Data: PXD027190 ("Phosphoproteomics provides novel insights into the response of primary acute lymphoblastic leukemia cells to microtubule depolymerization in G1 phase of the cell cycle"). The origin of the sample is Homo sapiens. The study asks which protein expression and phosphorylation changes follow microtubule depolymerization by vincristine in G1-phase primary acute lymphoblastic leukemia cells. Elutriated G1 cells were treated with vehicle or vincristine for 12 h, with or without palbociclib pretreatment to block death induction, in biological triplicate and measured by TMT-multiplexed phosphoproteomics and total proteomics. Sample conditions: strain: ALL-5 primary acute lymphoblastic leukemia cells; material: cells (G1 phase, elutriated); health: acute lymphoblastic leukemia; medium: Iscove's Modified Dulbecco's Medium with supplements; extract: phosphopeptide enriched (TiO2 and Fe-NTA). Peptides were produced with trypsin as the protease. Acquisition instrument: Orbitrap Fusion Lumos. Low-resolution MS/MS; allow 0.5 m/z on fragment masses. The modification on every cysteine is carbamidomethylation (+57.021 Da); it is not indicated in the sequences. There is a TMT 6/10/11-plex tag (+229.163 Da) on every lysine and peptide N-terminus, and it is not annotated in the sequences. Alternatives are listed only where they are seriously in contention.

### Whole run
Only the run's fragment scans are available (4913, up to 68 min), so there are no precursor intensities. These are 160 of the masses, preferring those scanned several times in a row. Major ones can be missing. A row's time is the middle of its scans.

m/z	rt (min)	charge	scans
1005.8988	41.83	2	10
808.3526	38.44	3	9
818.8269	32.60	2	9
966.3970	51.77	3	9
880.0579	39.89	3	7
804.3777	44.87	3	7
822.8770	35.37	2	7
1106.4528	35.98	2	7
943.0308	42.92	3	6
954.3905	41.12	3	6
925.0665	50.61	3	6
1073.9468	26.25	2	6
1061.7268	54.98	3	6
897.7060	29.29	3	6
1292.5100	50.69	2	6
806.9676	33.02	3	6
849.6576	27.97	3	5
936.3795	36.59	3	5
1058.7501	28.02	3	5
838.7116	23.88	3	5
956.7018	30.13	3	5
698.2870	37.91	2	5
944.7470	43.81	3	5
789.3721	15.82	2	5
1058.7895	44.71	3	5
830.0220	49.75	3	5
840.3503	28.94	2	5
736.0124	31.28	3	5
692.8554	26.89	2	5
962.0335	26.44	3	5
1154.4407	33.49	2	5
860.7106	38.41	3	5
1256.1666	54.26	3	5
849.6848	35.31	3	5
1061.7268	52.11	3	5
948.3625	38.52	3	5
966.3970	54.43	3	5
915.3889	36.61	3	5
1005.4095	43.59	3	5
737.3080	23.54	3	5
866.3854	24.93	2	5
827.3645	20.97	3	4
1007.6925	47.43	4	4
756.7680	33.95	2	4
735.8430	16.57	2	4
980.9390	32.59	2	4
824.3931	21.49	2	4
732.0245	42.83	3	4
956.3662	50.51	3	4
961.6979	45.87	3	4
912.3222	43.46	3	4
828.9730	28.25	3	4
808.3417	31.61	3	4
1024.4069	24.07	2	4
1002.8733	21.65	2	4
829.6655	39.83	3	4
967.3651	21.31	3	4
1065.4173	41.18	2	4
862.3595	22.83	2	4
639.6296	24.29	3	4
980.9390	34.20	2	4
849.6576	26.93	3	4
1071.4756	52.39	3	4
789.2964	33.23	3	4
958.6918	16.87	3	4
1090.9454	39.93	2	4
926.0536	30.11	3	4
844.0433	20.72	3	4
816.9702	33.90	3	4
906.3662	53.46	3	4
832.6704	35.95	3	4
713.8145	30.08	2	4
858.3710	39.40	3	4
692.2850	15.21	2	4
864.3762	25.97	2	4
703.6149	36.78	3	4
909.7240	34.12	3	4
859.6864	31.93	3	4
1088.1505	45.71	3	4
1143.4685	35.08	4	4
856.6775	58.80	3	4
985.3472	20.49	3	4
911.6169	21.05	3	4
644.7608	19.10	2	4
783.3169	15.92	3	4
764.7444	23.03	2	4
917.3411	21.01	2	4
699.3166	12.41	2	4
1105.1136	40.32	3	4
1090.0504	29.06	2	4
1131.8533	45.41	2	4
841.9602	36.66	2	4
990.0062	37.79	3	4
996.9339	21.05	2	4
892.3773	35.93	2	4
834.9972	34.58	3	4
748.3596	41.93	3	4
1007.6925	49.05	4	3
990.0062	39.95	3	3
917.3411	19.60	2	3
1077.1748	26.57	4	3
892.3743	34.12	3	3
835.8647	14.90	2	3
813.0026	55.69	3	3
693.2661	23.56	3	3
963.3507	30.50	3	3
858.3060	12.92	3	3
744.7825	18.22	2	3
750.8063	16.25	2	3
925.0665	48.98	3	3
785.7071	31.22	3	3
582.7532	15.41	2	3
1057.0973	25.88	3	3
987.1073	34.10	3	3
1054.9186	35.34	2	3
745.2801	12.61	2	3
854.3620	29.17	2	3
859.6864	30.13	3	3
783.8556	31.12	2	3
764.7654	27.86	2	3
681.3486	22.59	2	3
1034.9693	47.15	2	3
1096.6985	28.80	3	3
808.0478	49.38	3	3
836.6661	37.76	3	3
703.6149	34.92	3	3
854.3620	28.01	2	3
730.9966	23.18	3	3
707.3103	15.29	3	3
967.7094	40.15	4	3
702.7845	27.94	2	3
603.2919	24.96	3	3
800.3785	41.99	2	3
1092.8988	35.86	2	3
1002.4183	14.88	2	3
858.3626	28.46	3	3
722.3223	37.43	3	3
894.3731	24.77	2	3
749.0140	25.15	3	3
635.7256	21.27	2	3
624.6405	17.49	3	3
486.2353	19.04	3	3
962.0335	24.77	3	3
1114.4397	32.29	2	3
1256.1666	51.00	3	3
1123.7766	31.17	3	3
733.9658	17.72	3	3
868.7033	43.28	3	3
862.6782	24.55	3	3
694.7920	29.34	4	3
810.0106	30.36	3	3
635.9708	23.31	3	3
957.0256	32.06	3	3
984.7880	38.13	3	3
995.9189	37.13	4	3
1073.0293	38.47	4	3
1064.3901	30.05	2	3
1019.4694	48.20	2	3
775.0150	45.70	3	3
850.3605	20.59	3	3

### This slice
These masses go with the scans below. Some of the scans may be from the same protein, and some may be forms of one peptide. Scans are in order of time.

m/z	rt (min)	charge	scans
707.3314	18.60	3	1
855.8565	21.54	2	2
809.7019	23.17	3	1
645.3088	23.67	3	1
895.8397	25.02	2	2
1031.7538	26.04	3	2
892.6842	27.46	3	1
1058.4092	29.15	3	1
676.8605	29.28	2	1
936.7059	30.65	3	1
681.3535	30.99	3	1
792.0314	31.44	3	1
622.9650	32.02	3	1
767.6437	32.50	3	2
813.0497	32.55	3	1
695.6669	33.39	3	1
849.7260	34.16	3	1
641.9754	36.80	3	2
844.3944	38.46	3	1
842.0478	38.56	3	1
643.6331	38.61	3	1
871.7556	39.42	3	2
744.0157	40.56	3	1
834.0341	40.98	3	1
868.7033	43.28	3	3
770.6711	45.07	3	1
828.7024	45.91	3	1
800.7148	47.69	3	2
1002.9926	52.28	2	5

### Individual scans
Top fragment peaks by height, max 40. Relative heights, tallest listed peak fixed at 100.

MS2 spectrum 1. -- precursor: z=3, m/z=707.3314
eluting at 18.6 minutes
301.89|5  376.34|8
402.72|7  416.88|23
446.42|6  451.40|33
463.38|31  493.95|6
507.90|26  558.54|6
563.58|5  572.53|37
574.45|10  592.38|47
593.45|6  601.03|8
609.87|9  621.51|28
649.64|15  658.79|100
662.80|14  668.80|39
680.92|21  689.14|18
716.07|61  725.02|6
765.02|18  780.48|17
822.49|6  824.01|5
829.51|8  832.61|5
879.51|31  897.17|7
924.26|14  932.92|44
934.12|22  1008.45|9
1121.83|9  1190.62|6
Interpreted peaks: 301.89 -> b3²⁺; 376.34 -> y1; 416.88 -> b5²⁺; 451.40 -> b6-H3PO4²⁺; 463.38 -> y2; 507.90 -> b7-H3PO4²⁺; 572.53 -> b8-H3PO4²⁺; 574.45 -> a3 or y3-H2O; 592.38 -> y3; 593.45 -> y3 13C; 601.03 -> b9-H3PO4²⁺; 621.51 -> b8²⁺; 649.64 -> b9²⁺; 658.79 -> b10-H3PO4²⁺; 716.07 -> b11-H3PO4²⁺; 765.02 -> b11²⁺; 780.48 -> b12-H3PO4²⁺; 822.49 -> y5; 824.01 -> b13-H3PO4²⁺; 829.51 -> b12²⁺; 832.61 -> b5; 879.51 -> y6; 1008.45 -> y7; 1190.62 -> y9-H3PO4
Top candidate: SERTES(ph)LEGDDESK (near certain, 98%)
Source protein: Zinc finger CCCH domain-containing protein 13 (ZC3H13, Q5T200)

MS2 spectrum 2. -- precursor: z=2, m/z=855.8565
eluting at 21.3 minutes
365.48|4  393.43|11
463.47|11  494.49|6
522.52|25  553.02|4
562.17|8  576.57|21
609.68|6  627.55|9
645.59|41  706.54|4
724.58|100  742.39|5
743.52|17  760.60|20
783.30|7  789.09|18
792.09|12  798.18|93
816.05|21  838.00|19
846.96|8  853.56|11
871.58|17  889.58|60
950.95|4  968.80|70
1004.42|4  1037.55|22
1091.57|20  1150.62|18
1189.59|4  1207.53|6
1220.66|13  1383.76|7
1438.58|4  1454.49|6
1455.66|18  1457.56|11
Interpreted peaks: 365.48 -> a1; 393.43 -> b1; 463.47 -> y5; 522.52 -> b2; 576.57 -> y6; 609.68 -> b3; 645.59 -> y7-H3PO4; 706.54 -> b4-H2O; 724.58 -> b4; 743.52 -> y7; 760.60 -> y8-H3PO4; 846.96 -> p-H2O²⁺; 853.56 -> b5; 889.58 -> y9-H3PO4; 968.80 -> b6; 1037.55 -> b7-H3PO4; 1091.57 -> y11-H3PO4; 1150.62 -> b8-H3PO4; 1189.59 -> y11; 1220.66 -> y12-H3PO4 or a8
Top candidate: YESDEDS(ph)LGSSGR (very likely, 95%)
Source protein: Eukaryotic elongation factor 2 kinase (EEF2K, O00418)

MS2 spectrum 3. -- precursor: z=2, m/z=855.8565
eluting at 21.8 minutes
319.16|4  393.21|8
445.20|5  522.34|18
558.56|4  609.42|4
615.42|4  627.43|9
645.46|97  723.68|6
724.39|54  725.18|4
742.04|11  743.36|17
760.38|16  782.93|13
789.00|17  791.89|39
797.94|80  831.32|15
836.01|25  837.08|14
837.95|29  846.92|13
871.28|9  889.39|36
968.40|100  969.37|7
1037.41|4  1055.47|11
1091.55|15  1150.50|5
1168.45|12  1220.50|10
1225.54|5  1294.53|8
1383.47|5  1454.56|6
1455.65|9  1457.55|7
Same precursor as scan 2. A modification may sit on another residue here, which would move the fragments between the two sites. The peaks in common include scan 2's b1, b2, b3, b4, b6 and y7.
Interpreted peaks: 319.16 -> y3; 393.21 -> b1; 445.20 -> y5-H3PO4; 522.34 -> b2; 609.42 -> b3; 645.46 -> y7-H3PO4; 724.39 -> b4; 743.36 -> y7; 760.38 -> y8-H3PO4; 846.92 -> p-H2O²⁺; 889.39 -> y9-H3PO4; 968.40 -> b6; 1037.41 -> b7-H2O; 1055.47 -> b7; 1091.55 -> y11-H3PO4; 1150.50 -> b8-H2O; 1168.45 -> b8; 1220.50 -> y12-H3PO4; 1225.54 -> b9; 1294.53 -> b10-H3PO4
Top candidate: YESDEDSLGS(ph)SGR (likely, 75%); YESDEDSLGSS(ph)GR (long shot, 25%)
Source protein: Eukaryotic elongation factor 2 kinase (EEF2K, O00418)

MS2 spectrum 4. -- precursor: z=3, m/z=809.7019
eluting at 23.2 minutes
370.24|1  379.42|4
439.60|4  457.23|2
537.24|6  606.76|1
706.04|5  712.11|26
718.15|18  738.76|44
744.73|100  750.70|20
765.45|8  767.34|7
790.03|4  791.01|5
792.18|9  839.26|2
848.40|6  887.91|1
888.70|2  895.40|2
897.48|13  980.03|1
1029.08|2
Interpreted peaks: 370.24 -> b2-H3PO4; 379.42 -> y4²⁺; 457.23 -> y6-H3PO4²⁺; 537.24 -> b3-H3PO4; 718.15 -> y11-H3PO4²⁺ or y10²⁺; 767.34 -> y11²⁺; 895.40 -> b5
Top candidate: S(ph)AS(ph)PYPSHSLSS(ph)PQRK (toss-up, 45%); S(ph)AS(ph)PYPSHSLS(ph)SPQRK (long shot, 15%); S(ph)AS(ph)PYPSHS(ph)LSSPQRK (long shot, 5%)
Source protein: Zinc finger CCCH domain-containing protein 13 (ZC3H13, Q5T200), if the peptide is right

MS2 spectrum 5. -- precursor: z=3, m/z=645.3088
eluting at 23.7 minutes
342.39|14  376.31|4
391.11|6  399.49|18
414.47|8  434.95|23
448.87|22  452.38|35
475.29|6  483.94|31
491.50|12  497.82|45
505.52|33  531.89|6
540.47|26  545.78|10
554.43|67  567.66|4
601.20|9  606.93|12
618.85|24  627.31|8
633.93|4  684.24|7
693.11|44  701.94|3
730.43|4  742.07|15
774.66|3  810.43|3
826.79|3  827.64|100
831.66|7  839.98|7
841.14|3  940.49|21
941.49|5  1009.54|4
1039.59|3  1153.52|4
Interpreted peaks: 342.39 -> b4-H3PO4²⁺; 399.49 -> b5-H3PO4²⁺; 414.47 -> y6²⁺; 452.38 -> y3; 497.82 -> b6²⁺; 505.52 -> b7-H3PO4²⁺; 554.43 -> b7²⁺; 693.11 -> b10-H3PO4²⁺; 730.43 -> y5; 742.07 -> b10²⁺; 774.66 -> b11-H3PO4²⁺; 810.43 -> y6-NH3; 827.64 -> y6; 831.66 -> b12-H3PO4²⁺; 940.49 -> y7; 941.49 -> y7 13C; 1009.54 -> b7-H3PO4; 1039.59 -> y8; 1153.52 -> y9
Top candidate: NRNS(ph)NVIPYDYNR (near certain, 99%)
Source protein: Receptor-type tyrosine-protein phosphatase C (PTPRC, P08575)

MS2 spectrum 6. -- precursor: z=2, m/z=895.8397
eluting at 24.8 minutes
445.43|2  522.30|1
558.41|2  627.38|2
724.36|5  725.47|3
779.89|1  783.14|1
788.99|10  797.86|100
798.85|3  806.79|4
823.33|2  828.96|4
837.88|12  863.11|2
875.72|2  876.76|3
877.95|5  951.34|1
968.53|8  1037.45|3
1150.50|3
Interpreted peaks: 445.43 -> y5-H3PO4; 522.30 -> b2; 558.41 -> y6-H3PO4; 724.36 -> b4; 823.33 -> y7; 968.53 -> b6; 1037.45 -> b7-H3PO4; 1150.50 -> b8-H3PO4
Top candidate: YESDEDS(ph)LGSS(ph)GR (toss-up, 45%); YESDEDS(ph)LGS(ph)SGR (toss-up, 40%)
Source protein: Eukaryotic elongation factor 2 kinase (EEF2K, O00418)

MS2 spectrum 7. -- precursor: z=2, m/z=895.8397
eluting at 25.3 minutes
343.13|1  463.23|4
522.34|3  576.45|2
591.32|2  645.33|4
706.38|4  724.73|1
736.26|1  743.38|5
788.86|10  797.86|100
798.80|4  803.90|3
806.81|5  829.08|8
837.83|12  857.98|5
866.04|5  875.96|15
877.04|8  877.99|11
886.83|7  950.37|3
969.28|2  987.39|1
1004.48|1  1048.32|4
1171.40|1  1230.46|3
Against scan 2, this peptide measures about 79.97 Da heavier. The peaks in common include scan 2's b2, y5, y6 and y7. Shifted by that mass: that scan's b6 to 1048.32.
Interpreted peaks: 463.23 -> y5; 522.34 -> b2; 576.45 -> y6; 591.32 -> b3-H3PO4; 645.33 -> y7-H3PO4; 706.38 -> b4-H3PO4; 743.38 -> y7; 886.83 -> p-H2O²⁺; 950.37 -> b6-H3PO4; 969.28 -> y9-H2O; 1004.48 -> y10-H3PO4; 1048.32 -> b6; 1171.40 -> y11-H3PO4; 1230.46 -> b8-H3PO4
Top candidate: YES(ph)DEDS(ph)LGSSGR (very likely, 95%)
Source protein: Eukaryotic elongation factor 2 kinase (EEF2K, O00418)

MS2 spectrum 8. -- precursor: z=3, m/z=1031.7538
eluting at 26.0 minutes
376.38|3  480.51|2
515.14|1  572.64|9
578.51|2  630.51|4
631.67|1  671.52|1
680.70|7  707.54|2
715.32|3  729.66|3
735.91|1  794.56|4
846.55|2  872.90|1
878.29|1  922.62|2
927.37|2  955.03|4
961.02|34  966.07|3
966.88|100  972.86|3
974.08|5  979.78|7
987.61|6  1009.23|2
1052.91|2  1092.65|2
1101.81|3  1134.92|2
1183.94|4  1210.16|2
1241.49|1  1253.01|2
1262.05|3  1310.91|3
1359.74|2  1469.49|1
Interpreted peaks: 376.38 -> y1; 572.64 -> b8-H3PO4²⁺; 578.51 -> y3; 630.51 -> b3; 631.67 -> b3 13C; 680.70 -> b10-H3PO4²⁺; 707.54 -> y4; 729.66 -> b10²⁺; 794.56 -> y5; 846.55 -> b5; 922.62 -> y6; 979.78 -> y7; 1009.23 -> b15-H3PO4²⁺; 1101.81 -> b17-H3PO4²⁺; 1183.94 -> y19-H3PO4²⁺; 1253.01 -> b20-H3PO4²⁺; 1310.91 -> b21-H3PO4²⁺; 1359.74 -> b10-H3PO4
Top candidate: ERDSELS(ph)DTDS(ph)GCCLGQSESDK (likely, 65%); ERDS(ph)ELSDTDS(ph)GCCLGQSESDK (long shot, 20%)
Source protein: E3 ubiquitin-protein ligase UHRF1 (UHRF1, Q96T88)

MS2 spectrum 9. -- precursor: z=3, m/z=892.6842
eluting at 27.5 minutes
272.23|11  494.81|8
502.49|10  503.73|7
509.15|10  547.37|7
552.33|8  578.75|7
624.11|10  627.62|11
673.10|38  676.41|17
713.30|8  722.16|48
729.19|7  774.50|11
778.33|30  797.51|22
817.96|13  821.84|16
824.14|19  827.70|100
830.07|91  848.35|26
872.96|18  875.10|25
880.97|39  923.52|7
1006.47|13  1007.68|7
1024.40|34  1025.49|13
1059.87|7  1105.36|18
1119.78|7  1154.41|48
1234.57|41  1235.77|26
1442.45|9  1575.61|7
Interpreted peaks: 272.23 -> y2; 502.49 -> y8-H3PO4²⁺; 547.37 -> b3; 673.10 -> y10²⁺ or y11-H3PO4²⁺; 676.41 -> b4 or y6-H3PO4; 722.16 -> y11²⁺ or b11-H2O²⁺; 729.19 -> y12-H3PO4²⁺; 774.50 -> y6; 778.33 -> y12²⁺ or y19³⁺; 817.96 -> y13-H2O²⁺; 923.52 -> b6; 1006.47 -> b7-H2O; 1024.40 -> b7; 1025.49 -> b7 13C; 1119.78 -> b17²⁺; 1154.41 -> b18-H3PO4²⁺; 1234.57 -> b9; 1235.77 -> b9 13C; 1442.45 -> y11; 1575.61 -> b12
Top candidate: DMAECSTPLPEDCS(ph)PTHS(ph)PR (very likely, 90%)
Source protein: A-kinase anchor protein 13 (AKAP13, Q12802)

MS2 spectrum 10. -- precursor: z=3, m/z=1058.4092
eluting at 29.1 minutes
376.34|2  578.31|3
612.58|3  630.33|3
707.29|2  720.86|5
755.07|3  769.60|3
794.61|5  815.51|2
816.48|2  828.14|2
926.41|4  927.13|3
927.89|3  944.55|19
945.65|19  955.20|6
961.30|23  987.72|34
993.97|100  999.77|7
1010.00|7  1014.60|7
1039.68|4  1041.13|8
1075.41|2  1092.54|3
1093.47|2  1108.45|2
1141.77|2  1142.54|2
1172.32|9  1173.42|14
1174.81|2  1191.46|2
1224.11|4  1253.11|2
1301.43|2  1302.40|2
Interpreted peaks: 376.34 -> y1; 578.31 -> y3; 630.33 -> b3; 926.41 -> b5; 927.13 -> y14²⁺; 961.30 -> b13²⁺; 1075.41 -> y17-H3PO4²⁺; 1092.54 -> y8; 1093.47 -> y8 13C; 1108.45 -> b7-H3PO4; 1141.77 -> b17-H3PO4²⁺
Top candidate: ERDS(ph)ELS(ph)DTDS(ph)GCCLGQSESDK (toss-up, 60%); ERDS(ph)ELS(ph)DT(ph)DSGCCLGQSESDK (long shot, 20%); ERDS(ph)ELSDT(ph)DS(ph)GCCLGQSESDK (long shot, 15%)
Source protein: E3 ubiquitin-protein ligase UHRF1 (UHRF1, Q96T88)

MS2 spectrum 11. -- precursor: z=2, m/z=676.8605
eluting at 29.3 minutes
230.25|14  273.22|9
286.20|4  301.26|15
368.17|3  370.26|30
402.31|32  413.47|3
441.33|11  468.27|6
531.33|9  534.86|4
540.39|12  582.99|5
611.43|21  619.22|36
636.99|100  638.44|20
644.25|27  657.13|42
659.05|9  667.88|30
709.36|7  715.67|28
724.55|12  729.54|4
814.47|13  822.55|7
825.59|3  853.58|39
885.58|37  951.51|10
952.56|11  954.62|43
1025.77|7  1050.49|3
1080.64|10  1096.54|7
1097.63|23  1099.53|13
Interpreted peaks: 273.22 -> a1; 286.20 -> y2-NH3; 301.26 -> b1; 370.26 -> b2-H3PO4; 402.31 -> y3; 441.33 -> b3-H3PO4; 468.27 -> b2; 531.33 -> y4; 540.39 -> b4-H3PO4; 611.43 -> b5-H3PO4; 638.44 -> b4; 667.88 -> p-H2O²⁺; 709.36 -> b5; 724.55 -> b6-H3PO4; 814.47 -> y7; 822.55 -> b6; 853.58 -> b7-H3PO4; 885.58 -> y8; 951.51 -> b7; 952.56 -> b8-H3PO4; 954.62 -> y9-H3PO4; 1050.49 -> b8; 1080.64 -> b9-H3PO4
Top candidate: AS(ph)AVALEVQR (near certain, 99%)
Source protein: Eukaryotic elongation factor 2 kinase (EEF2K, O00418)

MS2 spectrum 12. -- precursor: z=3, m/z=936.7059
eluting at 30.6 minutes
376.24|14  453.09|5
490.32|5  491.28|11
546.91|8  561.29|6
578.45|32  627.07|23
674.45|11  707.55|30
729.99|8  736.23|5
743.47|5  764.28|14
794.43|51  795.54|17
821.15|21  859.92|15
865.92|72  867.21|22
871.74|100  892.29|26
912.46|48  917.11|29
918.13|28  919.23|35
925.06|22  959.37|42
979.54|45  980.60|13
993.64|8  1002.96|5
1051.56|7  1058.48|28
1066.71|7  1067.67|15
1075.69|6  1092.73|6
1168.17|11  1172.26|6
Interpreted peaks: 376.24 -> y1; 490.32 -> y7²⁺; 491.28 -> y2; 546.91 -> y8²⁺; 578.45 -> y3; 627.07 -> y9²⁺; 674.45 -> b4; 707.55 -> y4; 729.99 -> b11-H3PO4²⁺; 743.47 -> b5-H3PO4; 794.43 -> y5; 795.54 -> y5 13C; 979.54 -> y7; 980.60 -> y7 13C; 1051.56 -> b16²⁺; 1092.73 -> y8; 1168.17 -> b19-H3PO4²⁺; 1172.26 -> b8
Top candidate: DSELS(ph)DTDS(ph)GCCLGQSESDK (likely, 65%); DSELSDT(ph)DS(ph)GCCLGQSESDK (long shot, 20%); DSELS(ph)DT(ph)DSGCCLGQSESDK (long shot, 10%)
Source protein: E3 ubiquitin-protein ligase UHRF1 (UHRF1, Q96T88)

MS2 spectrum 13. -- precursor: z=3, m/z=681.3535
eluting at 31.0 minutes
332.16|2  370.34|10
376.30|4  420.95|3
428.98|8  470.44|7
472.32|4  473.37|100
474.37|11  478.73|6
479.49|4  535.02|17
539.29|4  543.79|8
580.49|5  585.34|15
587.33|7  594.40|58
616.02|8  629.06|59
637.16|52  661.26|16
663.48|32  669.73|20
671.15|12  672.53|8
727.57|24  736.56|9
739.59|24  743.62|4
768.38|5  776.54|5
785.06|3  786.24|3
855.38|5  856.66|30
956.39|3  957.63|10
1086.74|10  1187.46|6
Interpreted peaks: 376.30 -> y1; 473.37 -> y2; 474.37 -> y2 13C; 478.73 -> y6²⁺; 535.02 -> b8-H2O²⁺ or y7-NH3²⁺; 587.33 -> b3; 629.06 -> b10-H2O²⁺; 672.53 -> b11-H3PO4²⁺; 736.56 -> b12-H3PO4²⁺; 743.62 -> b5; 768.38 -> y4; 776.54 -> b12-H2O²⁺; 785.06 -> b13-H3PO4²⁺; 855.38 -> y5; 856.66 -> b6; 956.39 -> y6; 957.63 -> b7; 1086.74 -> b8
Top candidate: EEVVGLTETSS(ph)QPK (very likely, 90%); EEVVGLTETS(ph)SQPK (long shot, 10%)
Source protein: B-lymphocyte antigen CD20 (MS4A1, P11836)

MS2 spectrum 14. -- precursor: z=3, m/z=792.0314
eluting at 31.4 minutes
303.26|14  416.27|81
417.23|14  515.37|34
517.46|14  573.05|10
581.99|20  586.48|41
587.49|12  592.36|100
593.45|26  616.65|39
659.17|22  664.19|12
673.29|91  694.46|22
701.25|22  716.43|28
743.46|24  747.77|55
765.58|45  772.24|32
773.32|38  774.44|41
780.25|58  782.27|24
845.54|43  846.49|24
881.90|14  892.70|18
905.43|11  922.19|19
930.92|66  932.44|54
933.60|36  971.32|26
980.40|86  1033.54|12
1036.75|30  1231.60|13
Interpreted peaks: 303.26 -> y2; 416.27 -> y3; 417.23 -> y3 13C; 515.37 -> y4; 517.46 -> b8²⁺; 581.99 -> b9²⁺; 586.48 -> y5; 587.49 -> y5 13C; 592.36 -> b4; 593.45 -> b4 13C; 616.65 -> b10-H3PO4²⁺; 716.43 -> b12-H3PO4²⁺; 765.58 -> b12²⁺; 845.54 -> y8; 846.49 -> y8 13C; 905.43 -> b7; 932.44 -> y9; 933.60 -> y9 13C; 980.40 -> b17²⁺ or y19-H3PO4²⁺; 1033.54 -> b8; 1036.75 -> b18²⁺; 1231.60 -> b10-H3PO4
Top candidate: SSGMPTDQES(ph)LSSGDAVLQR (very likely, 95%)
Source protein: A-kinase anchor protein 13 (AKAP13, Q12802)

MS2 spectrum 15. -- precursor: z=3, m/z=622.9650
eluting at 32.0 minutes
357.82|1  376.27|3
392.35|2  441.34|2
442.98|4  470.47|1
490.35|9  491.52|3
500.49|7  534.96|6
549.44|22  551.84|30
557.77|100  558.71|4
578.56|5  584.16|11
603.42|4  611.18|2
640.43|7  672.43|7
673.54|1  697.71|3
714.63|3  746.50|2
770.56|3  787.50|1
Interpreted peaks: 376.27 -> y1; 442.98 -> b6-H3PO4²⁺; 490.35 -> y2 or b2; 500.49 -> b7-H3PO4²⁺; 549.44 -> b7²⁺ or a3; 584.16 -> b8-H3PO4²⁺; 603.42 -> y3; 672.43 -> y4-H3PO4; 673.54 -> y4-H3PO4 13C; 770.56 -> y4; 787.50 -> y5-H3PO4
Top candidate: FLSHS(ph)TDS(ph)LNK (likely, 75%); FLS(ph)HSTDS(ph)LNK (long shot, 20%)
Source protein: A-kinase anchor protein 13 (AKAP13, Q12802)

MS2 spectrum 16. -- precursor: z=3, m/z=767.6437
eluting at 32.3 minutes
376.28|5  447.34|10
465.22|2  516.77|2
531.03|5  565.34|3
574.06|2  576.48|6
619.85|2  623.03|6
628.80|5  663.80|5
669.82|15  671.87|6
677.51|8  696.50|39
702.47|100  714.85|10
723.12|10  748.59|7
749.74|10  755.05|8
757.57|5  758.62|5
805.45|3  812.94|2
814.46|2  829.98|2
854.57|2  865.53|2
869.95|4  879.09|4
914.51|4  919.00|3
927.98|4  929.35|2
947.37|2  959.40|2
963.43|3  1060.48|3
Interpreted peaks: 376.28 -> y1; 447.34 -> y2; 565.34 -> b7-H3PO4²⁺; 576.48 -> y3; 623.03 -> b8-H3PO4²⁺; 628.80 -> y9-H3PO4²⁺; 671.87 -> b8²⁺; 677.51 -> y4; 755.05 -> b9²⁺; 812.94 -> b10²⁺; 814.46 -> b11-H3PO4²⁺; 879.09 -> b12-H3PO4²⁺; 914.51 -> b13-H3PO4²⁺; 927.98 -> b12²⁺; 929.35 -> b5-H2O; 947.37 -> b5; 959.40 -> y6; 963.43 -> b13²⁺; 1060.48 -> b6
Top candidate: YS(ph)HSYLS(ph)DS(ph)DTEAK (long shot, 30%); YSHS(ph)YLS(ph)DS(ph)DTEAK (long shot, 20%); Y(ph)SHSYLS(ph)DS(ph)DTEAK (long shot, 15%); YS(ph)HS(ph)YLSDS(ph)DTEAK (long shot, 10%)
Source protein: Unconventional myosin-XVIIIa (MYO18A, Q92614), if the peptide is right

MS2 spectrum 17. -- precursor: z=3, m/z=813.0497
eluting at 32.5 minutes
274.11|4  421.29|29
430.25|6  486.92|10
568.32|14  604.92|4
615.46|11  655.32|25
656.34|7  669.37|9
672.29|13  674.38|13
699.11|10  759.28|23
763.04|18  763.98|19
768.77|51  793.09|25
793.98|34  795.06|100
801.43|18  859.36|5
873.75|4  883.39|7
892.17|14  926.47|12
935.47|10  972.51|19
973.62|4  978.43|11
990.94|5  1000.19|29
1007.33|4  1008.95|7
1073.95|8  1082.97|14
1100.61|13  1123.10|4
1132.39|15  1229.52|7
Interpreted peaks: 274.11 -> y2; 421.29 -> y3; 430.25 -> b6²⁺; 486.92 -> b7²⁺; 568.32 -> y4; 604.92 -> y10²⁺; 615.46 -> b9²⁺; 655.32 -> y5; 669.37 -> y11²⁺; 672.29 -> b10²⁺; 674.38 -> b4; 859.36 -> b6; 892.17 -> b14²⁺; 926.47 -> b15-H2O²⁺; 935.47 -> b15²⁺; 972.51 -> b7; 973.62 -> b7 13C; 1000.19 -> b16-H2O²⁺; 1007.33 -> y8; 1008.95 -> b16²⁺; 1082.97 -> b17²⁺ or b18-H3PO4²⁺; 1100.61 -> b8; 1123.10 -> b18-H2O²⁺; 1132.39 -> b18²⁺; 1229.52 -> b9
Top candidate: TQSQQGLQENSS(ph)GQSFFVR (toss-up, 55%); TQSQQGLQENS(ph)SGQSFFVR (long shot, 30%); TQSQQGLQENSSGQS(ph)FFVR (long shot, 10%)
Source protein: B-cell receptor CD22 (CD22, P20273)

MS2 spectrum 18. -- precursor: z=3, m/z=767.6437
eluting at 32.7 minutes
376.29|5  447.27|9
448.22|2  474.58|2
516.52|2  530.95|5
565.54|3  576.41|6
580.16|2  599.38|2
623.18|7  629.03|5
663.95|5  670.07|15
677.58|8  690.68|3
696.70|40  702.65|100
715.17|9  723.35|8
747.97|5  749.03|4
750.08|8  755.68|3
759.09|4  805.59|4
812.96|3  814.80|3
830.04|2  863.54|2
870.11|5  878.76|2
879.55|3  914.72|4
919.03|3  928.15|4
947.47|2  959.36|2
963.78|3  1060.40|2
Interpreted peaks: 376.29 -> y1; 447.27 -> y2; 448.22 -> y2 13C; 530.95 -> b6²⁺; 565.54 -> b7-H3PO4²⁺; 576.41 -> y3; 599.38 -> b3-H3PO4; 623.18 -> b8-H3PO4²⁺; 629.03 -> y9-H3PO4²⁺; 677.58 -> y4; 812.96 -> b10²⁺; 878.76 -> b12-H3PO4²⁺; 914.72 -> b13-H3PO4²⁺; 947.47 -> b5; 1060.40 -> b6
Top candidate: YS(ph)HSYLS(ph)DS(ph)DTEAK (long shot, 30%); YSHS(ph)YLS(ph)DS(ph)DTEAK (long shot, 20%); YS(ph)HSYLS(ph)DSDT(ph)EAK (long shot, 10%); Y(ph)SHSYLS(ph)DS(ph)DTEAK (long shot, 5%)
Source protein: Unconventional myosin-XVIIIa (MYO18A, Q92614), if the peptide is right

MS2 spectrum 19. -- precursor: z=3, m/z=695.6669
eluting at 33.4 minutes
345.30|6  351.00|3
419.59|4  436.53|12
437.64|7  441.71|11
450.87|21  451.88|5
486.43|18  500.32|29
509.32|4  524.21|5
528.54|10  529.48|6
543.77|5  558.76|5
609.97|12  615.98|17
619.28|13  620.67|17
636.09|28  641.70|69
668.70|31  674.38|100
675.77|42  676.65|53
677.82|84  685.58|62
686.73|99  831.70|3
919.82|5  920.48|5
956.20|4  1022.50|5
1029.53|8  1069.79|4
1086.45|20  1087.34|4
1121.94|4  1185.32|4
Interpreted peaks: 345.30 -> b4-H3PO4²⁺; 441.71 -> b5-H2O²⁺; 450.87 -> b5²⁺; 500.32 -> b6²⁺; 528.54 -> b8-H3PO4²⁺; 543.77 -> y9²⁺; 619.28 -> b9-NH3²⁺ or b9-H2O²⁺; 686.73 -> b11-H3PO4²⁺; 956.20 -> b14²⁺; 1029.53 -> y8; 1086.45 -> y9; 1087.34 -> y9 13C
Top candidate: RM(ox)SS(ph)LVGPTQSFFM(ox)R (toss-up, 50%); RM(ox)S(ph)SLVGPTQSFFM(ox)R (toss-up, 50%)
Source protein: B-lymphocyte antigen CD20 (MS4A1, P11836)

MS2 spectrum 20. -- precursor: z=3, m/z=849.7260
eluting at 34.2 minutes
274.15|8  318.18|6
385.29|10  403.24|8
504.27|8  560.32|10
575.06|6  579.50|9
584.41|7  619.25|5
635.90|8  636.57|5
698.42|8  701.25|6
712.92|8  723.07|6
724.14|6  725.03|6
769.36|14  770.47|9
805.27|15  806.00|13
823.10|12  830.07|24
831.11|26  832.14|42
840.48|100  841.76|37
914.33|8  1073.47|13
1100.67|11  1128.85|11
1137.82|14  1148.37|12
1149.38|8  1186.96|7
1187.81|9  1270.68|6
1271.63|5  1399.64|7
Interpreted peaks: 274.15 -> y2; 385.29 -> y3-H2O or b6²⁺; 403.24 -> y3; 504.27 -> y4; 579.50 -> b10²⁺; 584.41 -> b4; 619.25 -> y5; 635.90 -> b11²⁺; 698.42 -> b5; 724.14 -> y12²⁺; 769.36 -> b6; 770.47 -> b6 13C; 806.00 -> y13²⁺; 840.48 -> b7; 914.33 -> y7; 1073.47 -> b18²⁺; 1100.67 -> b9; 1137.82 -> b19²⁺ or b20-H3PO4²⁺; 1148.37 -> y9; 1149.38 -> y9 13C; 1186.96 -> b20²⁺; 1270.68 -> b11; 1271.63 -> b11 13C; 1399.64 -> b12
Top candidate: GSPLNAAPYGIESM(ox)S(ph)QDTEVR (likely, 80%); GSPLNAAPYGIES(ph)M(ox)SQDTEVR (long shot, 20%)
Source protein: Tyrosine-protein phosphatase non-receptor type 1 (PTPN1, P18031)

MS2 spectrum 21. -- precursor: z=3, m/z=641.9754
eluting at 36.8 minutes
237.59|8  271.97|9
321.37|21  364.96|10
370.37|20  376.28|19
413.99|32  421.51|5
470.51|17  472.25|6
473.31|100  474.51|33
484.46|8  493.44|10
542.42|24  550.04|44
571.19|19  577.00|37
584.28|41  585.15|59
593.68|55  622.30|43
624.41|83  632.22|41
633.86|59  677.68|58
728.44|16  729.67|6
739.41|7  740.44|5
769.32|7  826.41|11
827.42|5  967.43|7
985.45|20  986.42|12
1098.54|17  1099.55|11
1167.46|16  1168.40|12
Interpreted peaks: 237.59 -> y2²⁺; 271.97 -> y3-H3PO4²⁺; 364.96 -> y5-H3PO4²⁺; 370.37 -> y4²⁺; 376.28 -> y1; 413.99 -> y5²⁺; 421.51 -> y6-H3PO4²⁺; 470.51 -> y6²⁺; 473.31 -> y2; 474.51 -> y2 13C; 484.46 -> b7-H2O²⁺; 493.44 -> b7²⁺; 542.42 -> y3-H3PO4; 550.04 -> b8²⁺; 584.28 -> b9-H2O²⁺; 593.68 -> b9²⁺; 633.86 -> b10-H2O²⁺; 677.68 -> b11-H3PO4²⁺; 728.44 -> y5-H3PO4; 739.41 -> y4; 769.32 -> b5; 826.41 -> y5; 827.42 -> y5 13C; 967.43 -> b7-H2O; 985.45 -> b7; 986.42 -> b7 13C; 1098.54 -> b8; 1099.55 -> b8 13C; 1167.46 -> b9-H2O; 1168.40 -> b9-H2O 13C
Top candidate: SGS(ph)LDSELSVS(ph)PK (likely, 70%); S(ph)GSLDSELSVS(ph)PK (long shot, 20%)
Source protein: A-kinase anchor protein 13 (AKAP13, Q12802)

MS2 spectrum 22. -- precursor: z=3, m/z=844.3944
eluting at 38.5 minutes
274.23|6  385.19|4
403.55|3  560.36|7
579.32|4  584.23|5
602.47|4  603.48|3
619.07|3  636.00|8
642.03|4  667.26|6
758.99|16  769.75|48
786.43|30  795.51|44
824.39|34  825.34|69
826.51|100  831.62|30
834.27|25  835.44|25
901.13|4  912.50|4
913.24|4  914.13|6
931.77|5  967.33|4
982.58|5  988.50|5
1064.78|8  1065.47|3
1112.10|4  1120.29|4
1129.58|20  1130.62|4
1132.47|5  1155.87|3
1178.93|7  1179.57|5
Interpreted peaks: 274.23 -> y2; 579.32 -> b10²⁺; 584.23 -> b4; 636.00 -> b11²⁺; 667.26 -> y12-H3PO4²⁺; 769.75 -> b6; 834.27 -> y7; 1064.78 -> b18²⁺; 1129.58 -> b19²⁺; 1132.47 -> y9
Top candidate: GSPLNAAPYGIES(ph)MSQDTEVR (toss-up, 60%); GSPLNAAPYGIESMS(ph)QDTEVR (long shot, 25%)
Source protein: Tyrosine-protein phosphatase non-receptor type 1 (PTPN1, P18031)

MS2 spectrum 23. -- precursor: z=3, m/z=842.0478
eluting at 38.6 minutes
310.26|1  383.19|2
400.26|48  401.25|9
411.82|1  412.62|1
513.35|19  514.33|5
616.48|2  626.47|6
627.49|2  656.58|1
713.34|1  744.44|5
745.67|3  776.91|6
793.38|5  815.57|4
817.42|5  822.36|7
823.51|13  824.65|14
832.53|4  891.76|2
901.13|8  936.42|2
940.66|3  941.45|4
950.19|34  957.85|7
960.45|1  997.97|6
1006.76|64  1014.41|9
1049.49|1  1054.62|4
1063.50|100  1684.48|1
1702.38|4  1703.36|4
Interpreted peaks: 383.19 -> y4-NH3; 400.26 -> y4; 401.25 -> y4 13C; 513.35 -> y5; 514.33 -> y5 13C; 616.48 -> b4; 626.47 -> y6; 627.49 -> y6 13C; 744.44 -> b5; 824.65 -> y15-H2O²⁺; 901.13 -> b15-H3PO4²⁺; 950.19 -> b15²⁺; 960.45 -> b7; 1006.76 -> b16²⁺; 1014.41 -> b17-H3PO4²⁺
Top candidate: DSALQDTDDS(ph)DDDPVLIPGAR (likely, 80%); DSALQDT(ph)DDSDDDPVLIPGAR (long shot, 5%)
Source protein: DDB1- and CUL4-associated factor 6 (DCAF6, Q58WW2)

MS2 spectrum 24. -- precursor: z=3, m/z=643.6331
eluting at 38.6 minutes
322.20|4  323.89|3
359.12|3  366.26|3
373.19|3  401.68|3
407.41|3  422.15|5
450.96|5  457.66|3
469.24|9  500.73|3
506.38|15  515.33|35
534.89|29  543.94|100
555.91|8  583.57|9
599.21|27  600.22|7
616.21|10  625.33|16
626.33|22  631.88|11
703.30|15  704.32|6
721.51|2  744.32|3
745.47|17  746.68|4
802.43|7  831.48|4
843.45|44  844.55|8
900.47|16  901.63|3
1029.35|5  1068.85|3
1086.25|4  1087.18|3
Interpreted peaks: 322.20 -> y2; 469.24 -> y3; 500.73 -> b8-H3PO4²⁺; 506.38 -> y8-H2O²⁺; 515.33 -> y8²⁺; 534.89 -> y9-H2O²⁺; 543.94 -> y9²⁺; 599.21 -> y4-NH3; 600.22 -> y4-NH3 13C; 616.21 -> y4; 703.30 -> y5; 704.32 -> y5 13C; 744.32 -> b4; 745.47 -> b5-H3PO4; 802.43 -> b6-H3PO4; 831.48 -> y6; 843.45 -> b5; 844.55 -> b5 13C; 900.47 -> b6; 901.63 -> b6 13C
Top candidate: M(ox)SS(ph)LVGPTQSFFM(ox)R (likely, 80%); M(ox)S(ph)SLVGPTQSFFM(ox)R (long shot, 20%)
Source protein: B-lymphocyte antigen CD20 (MS4A1, P11836)

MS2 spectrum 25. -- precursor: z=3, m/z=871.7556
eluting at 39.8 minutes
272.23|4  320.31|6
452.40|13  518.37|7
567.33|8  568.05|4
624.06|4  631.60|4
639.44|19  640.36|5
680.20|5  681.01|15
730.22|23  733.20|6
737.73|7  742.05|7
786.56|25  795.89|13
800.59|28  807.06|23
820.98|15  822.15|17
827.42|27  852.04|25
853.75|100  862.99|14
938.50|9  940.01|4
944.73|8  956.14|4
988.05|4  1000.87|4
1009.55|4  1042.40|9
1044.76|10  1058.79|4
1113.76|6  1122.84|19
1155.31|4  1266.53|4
Interpreted peaks: 272.23 -> y2; 452.40 -> b6-H2O²⁺; 518.37 -> b8-H3PO4²⁺; 567.33 -> b8²⁺; 624.06 -> b9²⁺; 631.60 -> b10-H3PO4²⁺; 639.44 -> b4-H2O; 730.22 -> b11²⁺; 737.73 -> b12-H3PO4²⁺; 786.56 -> b12²⁺; 820.98 -> b13-H2O²⁺; 944.73 -> b15²⁺; 1042.40 -> y9; 1044.76 -> b17²⁺; 1122.84 -> b19-H3PO4²⁺
Top candidate: GRLTPS(ph)PDIIVLSDNEASS(ph)PR (toss-up, 60%); GRLT(ph)PSPDIIVLSDNEASS(ph)PR (long shot, 15%); GRLTPS(ph)PDIIVLSDNEAS(ph)SPR (long shot, 10%)
Source protein: Transcriptional repressor p66-beta (GATAD2B, Q8WXI9)

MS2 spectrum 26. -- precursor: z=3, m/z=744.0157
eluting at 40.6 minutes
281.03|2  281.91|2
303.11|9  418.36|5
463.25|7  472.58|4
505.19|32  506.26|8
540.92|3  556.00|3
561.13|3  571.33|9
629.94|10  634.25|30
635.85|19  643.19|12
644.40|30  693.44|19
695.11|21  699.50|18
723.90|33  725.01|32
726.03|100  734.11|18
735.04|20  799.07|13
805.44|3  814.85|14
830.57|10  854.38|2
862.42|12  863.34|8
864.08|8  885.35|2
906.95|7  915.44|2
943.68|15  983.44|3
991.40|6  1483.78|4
Interpreted peaks: 303.11 -> y2; 418.36 -> y3; 505.19 -> y4; 506.26 -> y4 13C; 556.00 -> b8²⁺; 561.13 -> y9²⁺; 571.33 -> b9-H3PO4²⁺; 634.25 -> y5; 635.85 -> b10-H3PO4²⁺ or y10-NH3²⁺; 644.40 -> b4 or y10²⁺; 693.44 -> b11-H3PO4²⁺; 799.07 -> b12²⁺; 814.85 -> b13-H3PO4²⁺; 830.57 -> b6; 854.38 -> b13-H2O²⁺; 862.42 -> y7; 906.95 -> b14²⁺; 943.68 -> b7; 991.40 -> y8; 1483.78 -> b11
Top candidate: VDSLVSLS(ph)EEDLESDQR (likely, 80%); VDSLVS(ph)LSEEDLESDQR (long shot, 20%)
Source protein: A-kinase anchor protein 13 (AKAP13, Q12802)

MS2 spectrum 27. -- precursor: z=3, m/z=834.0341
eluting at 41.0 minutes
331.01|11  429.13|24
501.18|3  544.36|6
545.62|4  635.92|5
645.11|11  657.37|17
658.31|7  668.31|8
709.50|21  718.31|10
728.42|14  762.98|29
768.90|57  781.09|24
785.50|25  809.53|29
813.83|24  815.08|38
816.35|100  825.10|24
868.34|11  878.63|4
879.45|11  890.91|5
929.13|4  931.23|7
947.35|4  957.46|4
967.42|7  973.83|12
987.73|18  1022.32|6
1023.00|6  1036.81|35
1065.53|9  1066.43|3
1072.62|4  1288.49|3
Interpreted peaks: 429.13 -> y3; 501.18 -> y5-H3PO4; 544.36 -> b3; 635.92 -> b11-H2O²⁺; 645.11 -> b11²⁺; 657.37 -> b4 or y11²⁺; 668.31 -> y6-H3PO4; 709.50 -> b12-H2O²⁺; 718.31 -> b12²⁺; 728.42 -> b5; 781.09 -> y14-H3PO4²⁺; 785.50 -> b6; 809.53 -> y15-H3PO4²⁺; 868.34 -> b15²⁺; 879.45 -> y7; 931.23 -> b17-H3PO4²⁺; 957.46 -> b8; 967.42 -> y9-H3PO4; 987.73 -> b18-H3PO4²⁺; 1036.81 -> b18²⁺; 1065.53 -> y9; 1066.43 -> y9 13C; 1072.62 -> b9; 1288.49 -> b11
Top candidate: NSLLAGGDDDTM(ox)SVIS(ph)GISS(ph)R (toss-up, 50%); NSLLAGGDDDTM(ox)SVIS(ph)GIS(ph)SR (long shot, 35%); NSLLAGGDDDTM(ox)SVISGIS(ph)S(ph)R (long shot, 5%)
Source protein: Cohesin subunit SA-2 (STAG2, Q8N3U4)

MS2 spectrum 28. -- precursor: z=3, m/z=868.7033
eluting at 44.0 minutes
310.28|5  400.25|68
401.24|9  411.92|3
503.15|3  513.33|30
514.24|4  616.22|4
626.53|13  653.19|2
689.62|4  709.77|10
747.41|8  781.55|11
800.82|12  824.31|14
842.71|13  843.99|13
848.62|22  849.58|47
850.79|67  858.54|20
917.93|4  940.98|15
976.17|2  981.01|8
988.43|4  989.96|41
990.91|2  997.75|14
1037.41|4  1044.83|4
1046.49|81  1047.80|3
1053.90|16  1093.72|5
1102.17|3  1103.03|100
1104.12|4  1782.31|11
Interpreted peaks: 400.25 -> y4; 401.24 -> y4 13C; 411.92 -> y8²⁺; 503.15 -> b3; 513.33 -> y5; 514.24 -> y5 13C; 616.22 -> b4; 626.53 -> y6; 824.31 -> y15-H3PO4²⁺; 842.71 -> b13-H3PO4²⁺; 981.01 -> b15-H2O²⁺; 989.96 -> b15²⁺; 997.75 -> b16-H3PO4²⁺; 1037.41 -> b16-H2O²⁺; 1046.49 -> b16²⁺; 1053.90 -> b17-H3PO4²⁺; 1103.03 -> b17²⁺; 1782.31 -> b13
Top candidate: DSALQDT(ph)DDS(ph)DDDPVLIPGAR (very likely, 90%)
Source protein: DDB1- and CUL4-associated factor 6 (DCAF6, Q58WW2)

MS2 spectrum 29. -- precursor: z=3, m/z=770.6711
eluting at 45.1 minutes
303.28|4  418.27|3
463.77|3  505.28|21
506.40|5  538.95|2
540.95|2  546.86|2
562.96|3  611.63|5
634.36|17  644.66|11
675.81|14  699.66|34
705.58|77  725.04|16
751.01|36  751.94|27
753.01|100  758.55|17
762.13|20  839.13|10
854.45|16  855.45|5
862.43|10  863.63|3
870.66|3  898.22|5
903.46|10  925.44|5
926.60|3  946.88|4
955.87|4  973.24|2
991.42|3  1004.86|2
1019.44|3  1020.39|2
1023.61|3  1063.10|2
Interpreted peaks: 303.28 -> y2; 418.27 -> y3; 505.28 -> y4; 506.40 -> y4 13C; 546.86 -> b8-H3PO4²⁺; 634.36 -> y5; 644.66 -> y10²⁺; 675.81 -> b10-H3PO4²⁺; 725.04 -> b10²⁺; 839.13 -> b12²⁺; 854.45 -> b13-H3PO4²⁺; 862.43 -> y7; 863.63 -> y7 13C; 898.22 -> b14-H3PO4²⁺; 903.46 -> b13²⁺; 946.88 -> b14²⁺; 1019.44 -> b16-H3PO4²⁺; 1023.61 -> b7
Top candidate: VDSLVS(ph)LS(ph)EEDLESDQR (likely, 75%); VDS(ph)LVSLS(ph)EEDLESDQR (long shot, 15%)
Source protein: A-kinase anchor protein 13 (AKAP13, Q12802)

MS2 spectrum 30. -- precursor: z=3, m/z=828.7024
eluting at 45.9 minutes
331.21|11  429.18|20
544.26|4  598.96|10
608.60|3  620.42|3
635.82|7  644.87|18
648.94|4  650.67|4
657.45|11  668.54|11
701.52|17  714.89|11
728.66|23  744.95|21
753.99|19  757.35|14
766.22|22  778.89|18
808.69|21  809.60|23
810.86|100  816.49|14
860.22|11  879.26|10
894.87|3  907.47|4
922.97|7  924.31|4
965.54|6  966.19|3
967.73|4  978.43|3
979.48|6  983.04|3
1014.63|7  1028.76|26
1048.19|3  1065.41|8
Interpreted peaks: 331.21 -> y3-H3PO4; 429.18 -> y3; 544.26 -> b3; 598.96 -> y10²⁺; 635.82 -> b11-H2O²⁺; 644.87 -> b11²⁺; 657.45 -> b4; 701.52 -> b12-H2O²⁺; 728.66 -> b5; 744.95 -> b13-H2O²⁺; 753.99 -> b13²⁺; 757.35 -> a6; 766.22 -> y6; 860.22 -> b15²⁺; 879.26 -> y7; 922.97 -> b17-H3PO4²⁺; 979.48 -> b18-H3PO4²⁺; 1028.76 -> b18²⁺; 1065.41 -> y9
Top candidate: NSLLAGGDDDTMSVIS(ph)GISS(ph)R (toss-up, 50%); NSLLAGGDDDTMSVIS(ph)GIS(ph)SR (toss-up, 40%)
Source protein: Cohesin subunit SA-2 (STAG2, Q8N3U4)

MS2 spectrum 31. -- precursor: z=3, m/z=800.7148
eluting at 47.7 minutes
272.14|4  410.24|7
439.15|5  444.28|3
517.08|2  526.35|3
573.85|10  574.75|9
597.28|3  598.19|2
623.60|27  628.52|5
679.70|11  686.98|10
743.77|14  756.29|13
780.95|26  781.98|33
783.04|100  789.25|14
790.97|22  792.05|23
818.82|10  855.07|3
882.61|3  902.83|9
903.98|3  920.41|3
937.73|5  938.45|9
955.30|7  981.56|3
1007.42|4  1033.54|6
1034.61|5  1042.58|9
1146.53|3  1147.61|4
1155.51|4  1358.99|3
Interpreted peaks: 272.14 -> y2; 439.15 -> y3; 444.28 -> b2; 526.35 -> y4; 573.85 -> b8²⁺; 597.28 -> y5; 623.60 -> b9²⁺; 679.70 -> b10²⁺; 780.95 -> b12²⁺; 789.25 -> b13-H3PO4²⁺ or y14-H2O²⁺; 902.83 -> b14²⁺; 920.41 -> b6; 938.45 -> b15²⁺ or y8-NH3; 955.30 -> y8; 981.56 -> b16²⁺; 1033.54 -> b7; 1042.58 -> y9; 1146.53 -> b8; 1147.61 -> b9-H3PO4; 1155.51 -> y10; 1358.99 -> b10
Top candidate: LTPS(ph)PDIIVLSDNEASS(ph)PR (very likely, 90%)
Source protein: Transcriptional repressor p66-beta (GATAD2B, Q8WXI9)

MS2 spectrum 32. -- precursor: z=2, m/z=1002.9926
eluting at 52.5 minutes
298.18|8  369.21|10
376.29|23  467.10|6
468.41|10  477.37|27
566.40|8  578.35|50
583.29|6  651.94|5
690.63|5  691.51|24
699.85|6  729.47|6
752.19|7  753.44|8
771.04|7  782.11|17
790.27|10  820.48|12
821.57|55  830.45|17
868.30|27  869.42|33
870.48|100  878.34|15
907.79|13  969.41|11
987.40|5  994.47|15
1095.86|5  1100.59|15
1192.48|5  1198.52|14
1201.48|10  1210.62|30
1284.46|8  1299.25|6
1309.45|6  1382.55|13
Interpreted peaks: -
Top candidate: not identified

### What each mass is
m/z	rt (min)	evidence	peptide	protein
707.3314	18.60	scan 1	SERTES(ph)LEGDDESK	ZC3H13
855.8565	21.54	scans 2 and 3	YESDEDS(ph)LGSSGR	EEF2K
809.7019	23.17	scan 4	S(ph)AS(ph)PYPSHSLSS(ph)PQRK (only a guess)	ZC3H13, if the peptide is right
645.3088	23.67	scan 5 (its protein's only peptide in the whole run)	NRNS(ph)NVIPYDYNR	PTPRC (rests on one peptide)
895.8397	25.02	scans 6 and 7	YES(ph)DEDS(ph)LGSSGR	EEF2K
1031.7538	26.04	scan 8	ERDSELS(ph)DTDS(ph)GCCLGQSESDK (site uncertain)	UHRF1
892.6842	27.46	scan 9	DMAECSTPLPEDCS(ph)PTHS(ph)PR	AKAP13
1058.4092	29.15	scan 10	ERDS(ph)ELS(ph)DTDS(ph)GCCLGQSESDK (site uncertain)	UHRF1
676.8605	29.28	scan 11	AS(ph)AVALEVQR	EEF2K
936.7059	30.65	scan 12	DSELS(ph)DTDS(ph)GCCLGQSESDK (site uncertain)	UHRF1
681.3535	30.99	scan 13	EEVVGLTETSS(ph)QPK (site uncertain)	MS4A1
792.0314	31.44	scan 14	SSGMPTDQES(ph)LSSGDAVLQR	AKAP13
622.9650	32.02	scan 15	FLSHS(ph)TDS(ph)LNK (site uncertain)	AKAP13
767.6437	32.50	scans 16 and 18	YS(ph)HSYLS(ph)DS(ph)DTEAK (only a guess)	MYO18A, if the peptide is right
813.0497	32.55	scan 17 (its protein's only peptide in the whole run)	TQSQQGLQENSS(ph)GQSFFVR (site uncertain)	CD22 (rests on one peptide)
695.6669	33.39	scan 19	RM(ox)SS(ph)LVGPTQSFFM(ox)R (site uncertain)	MS4A1
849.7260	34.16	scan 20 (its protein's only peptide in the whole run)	GSPLNAAPYGIESM(ox)S(ph)QDTEVR (site uncertain)	PTPN1 (rests on one peptide)
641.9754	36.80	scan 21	SGS(ph)LDSELSVS(ph)PK (site uncertain)	AKAP13
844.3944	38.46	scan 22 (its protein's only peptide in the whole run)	GSPLNAAPYGIES(ph)MSQDTEVR (site uncertain)	PTPN1 (rests on one peptide)
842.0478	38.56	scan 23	DSALQDTDDS(ph)DDDPVLIPGAR (site uncertain)	DCAF6
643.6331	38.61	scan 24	M(ox)SS(ph)LVGPTQSFFM(ox)R (site uncertain)	MS4A1
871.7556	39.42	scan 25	GRLTPS(ph)PDIIVLSDNEASS(ph)PR (site uncertain)	GATAD2B
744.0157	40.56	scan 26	VDSLVSLS(ph)EEDLESDQR (site uncertain)	AKAP13
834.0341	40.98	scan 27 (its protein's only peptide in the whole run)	NSLLAGGDDDTM(ox)SVIS(ph)GISS(ph)R (site uncertain)	STAG2 (rests on one peptide)
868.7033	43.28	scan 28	DSALQDT(ph)DDS(ph)DDDPVLIPGAR	DCAF6
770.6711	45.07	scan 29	VDSLVS(ph)LS(ph)EEDLESDQR (site uncertain)	AKAP13
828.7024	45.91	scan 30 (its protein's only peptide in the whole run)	NSLLAGGDDDTMSVIS(ph)GISS(ph)R (site uncertain)	STAG2 (rests on one peptide)
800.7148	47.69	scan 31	LTPS(ph)PDIIVLSDNEASS(ph)PR	GATAD2B
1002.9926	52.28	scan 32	unassigned	-

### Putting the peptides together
- Scans 2, 3, 6, 7 and 11: 2 peptides of Eukaryotic elongation factor 2 kinase (EEF2K, O00418). These scans cover residues 468-480 and 499-508 of its 725 residues.
- Scans 8, 10 and 12: 2 peptides of E3 ubiquitin-protein ligase UHRF1 (UHRF1, Q96T88). These scans cover residues 85-106 of its 793 residues.
- Scans 9, 14, 15, 21, 26 and 29: 5 peptides of A-kinase anchor protein 13 (AKAP13, Q12802). These scans cover residues 429-448, 1640-1656, 1925-1935, 2385-2404 and 2718-2730 of its 2813 residues.
- Scans 13, 19 and 24: 3 peptides of B-lymphocyte antigen CD20 (MS4A1, P11836). These scans cover residues 33-47 and 244-257 of its 297 residues.
- Scans 25 and 31: 2 peptides of Transcriptional repressor p66-beta (GATAD2B, Q8WXI9). These scans cover residues 117-137 of its 593 residues.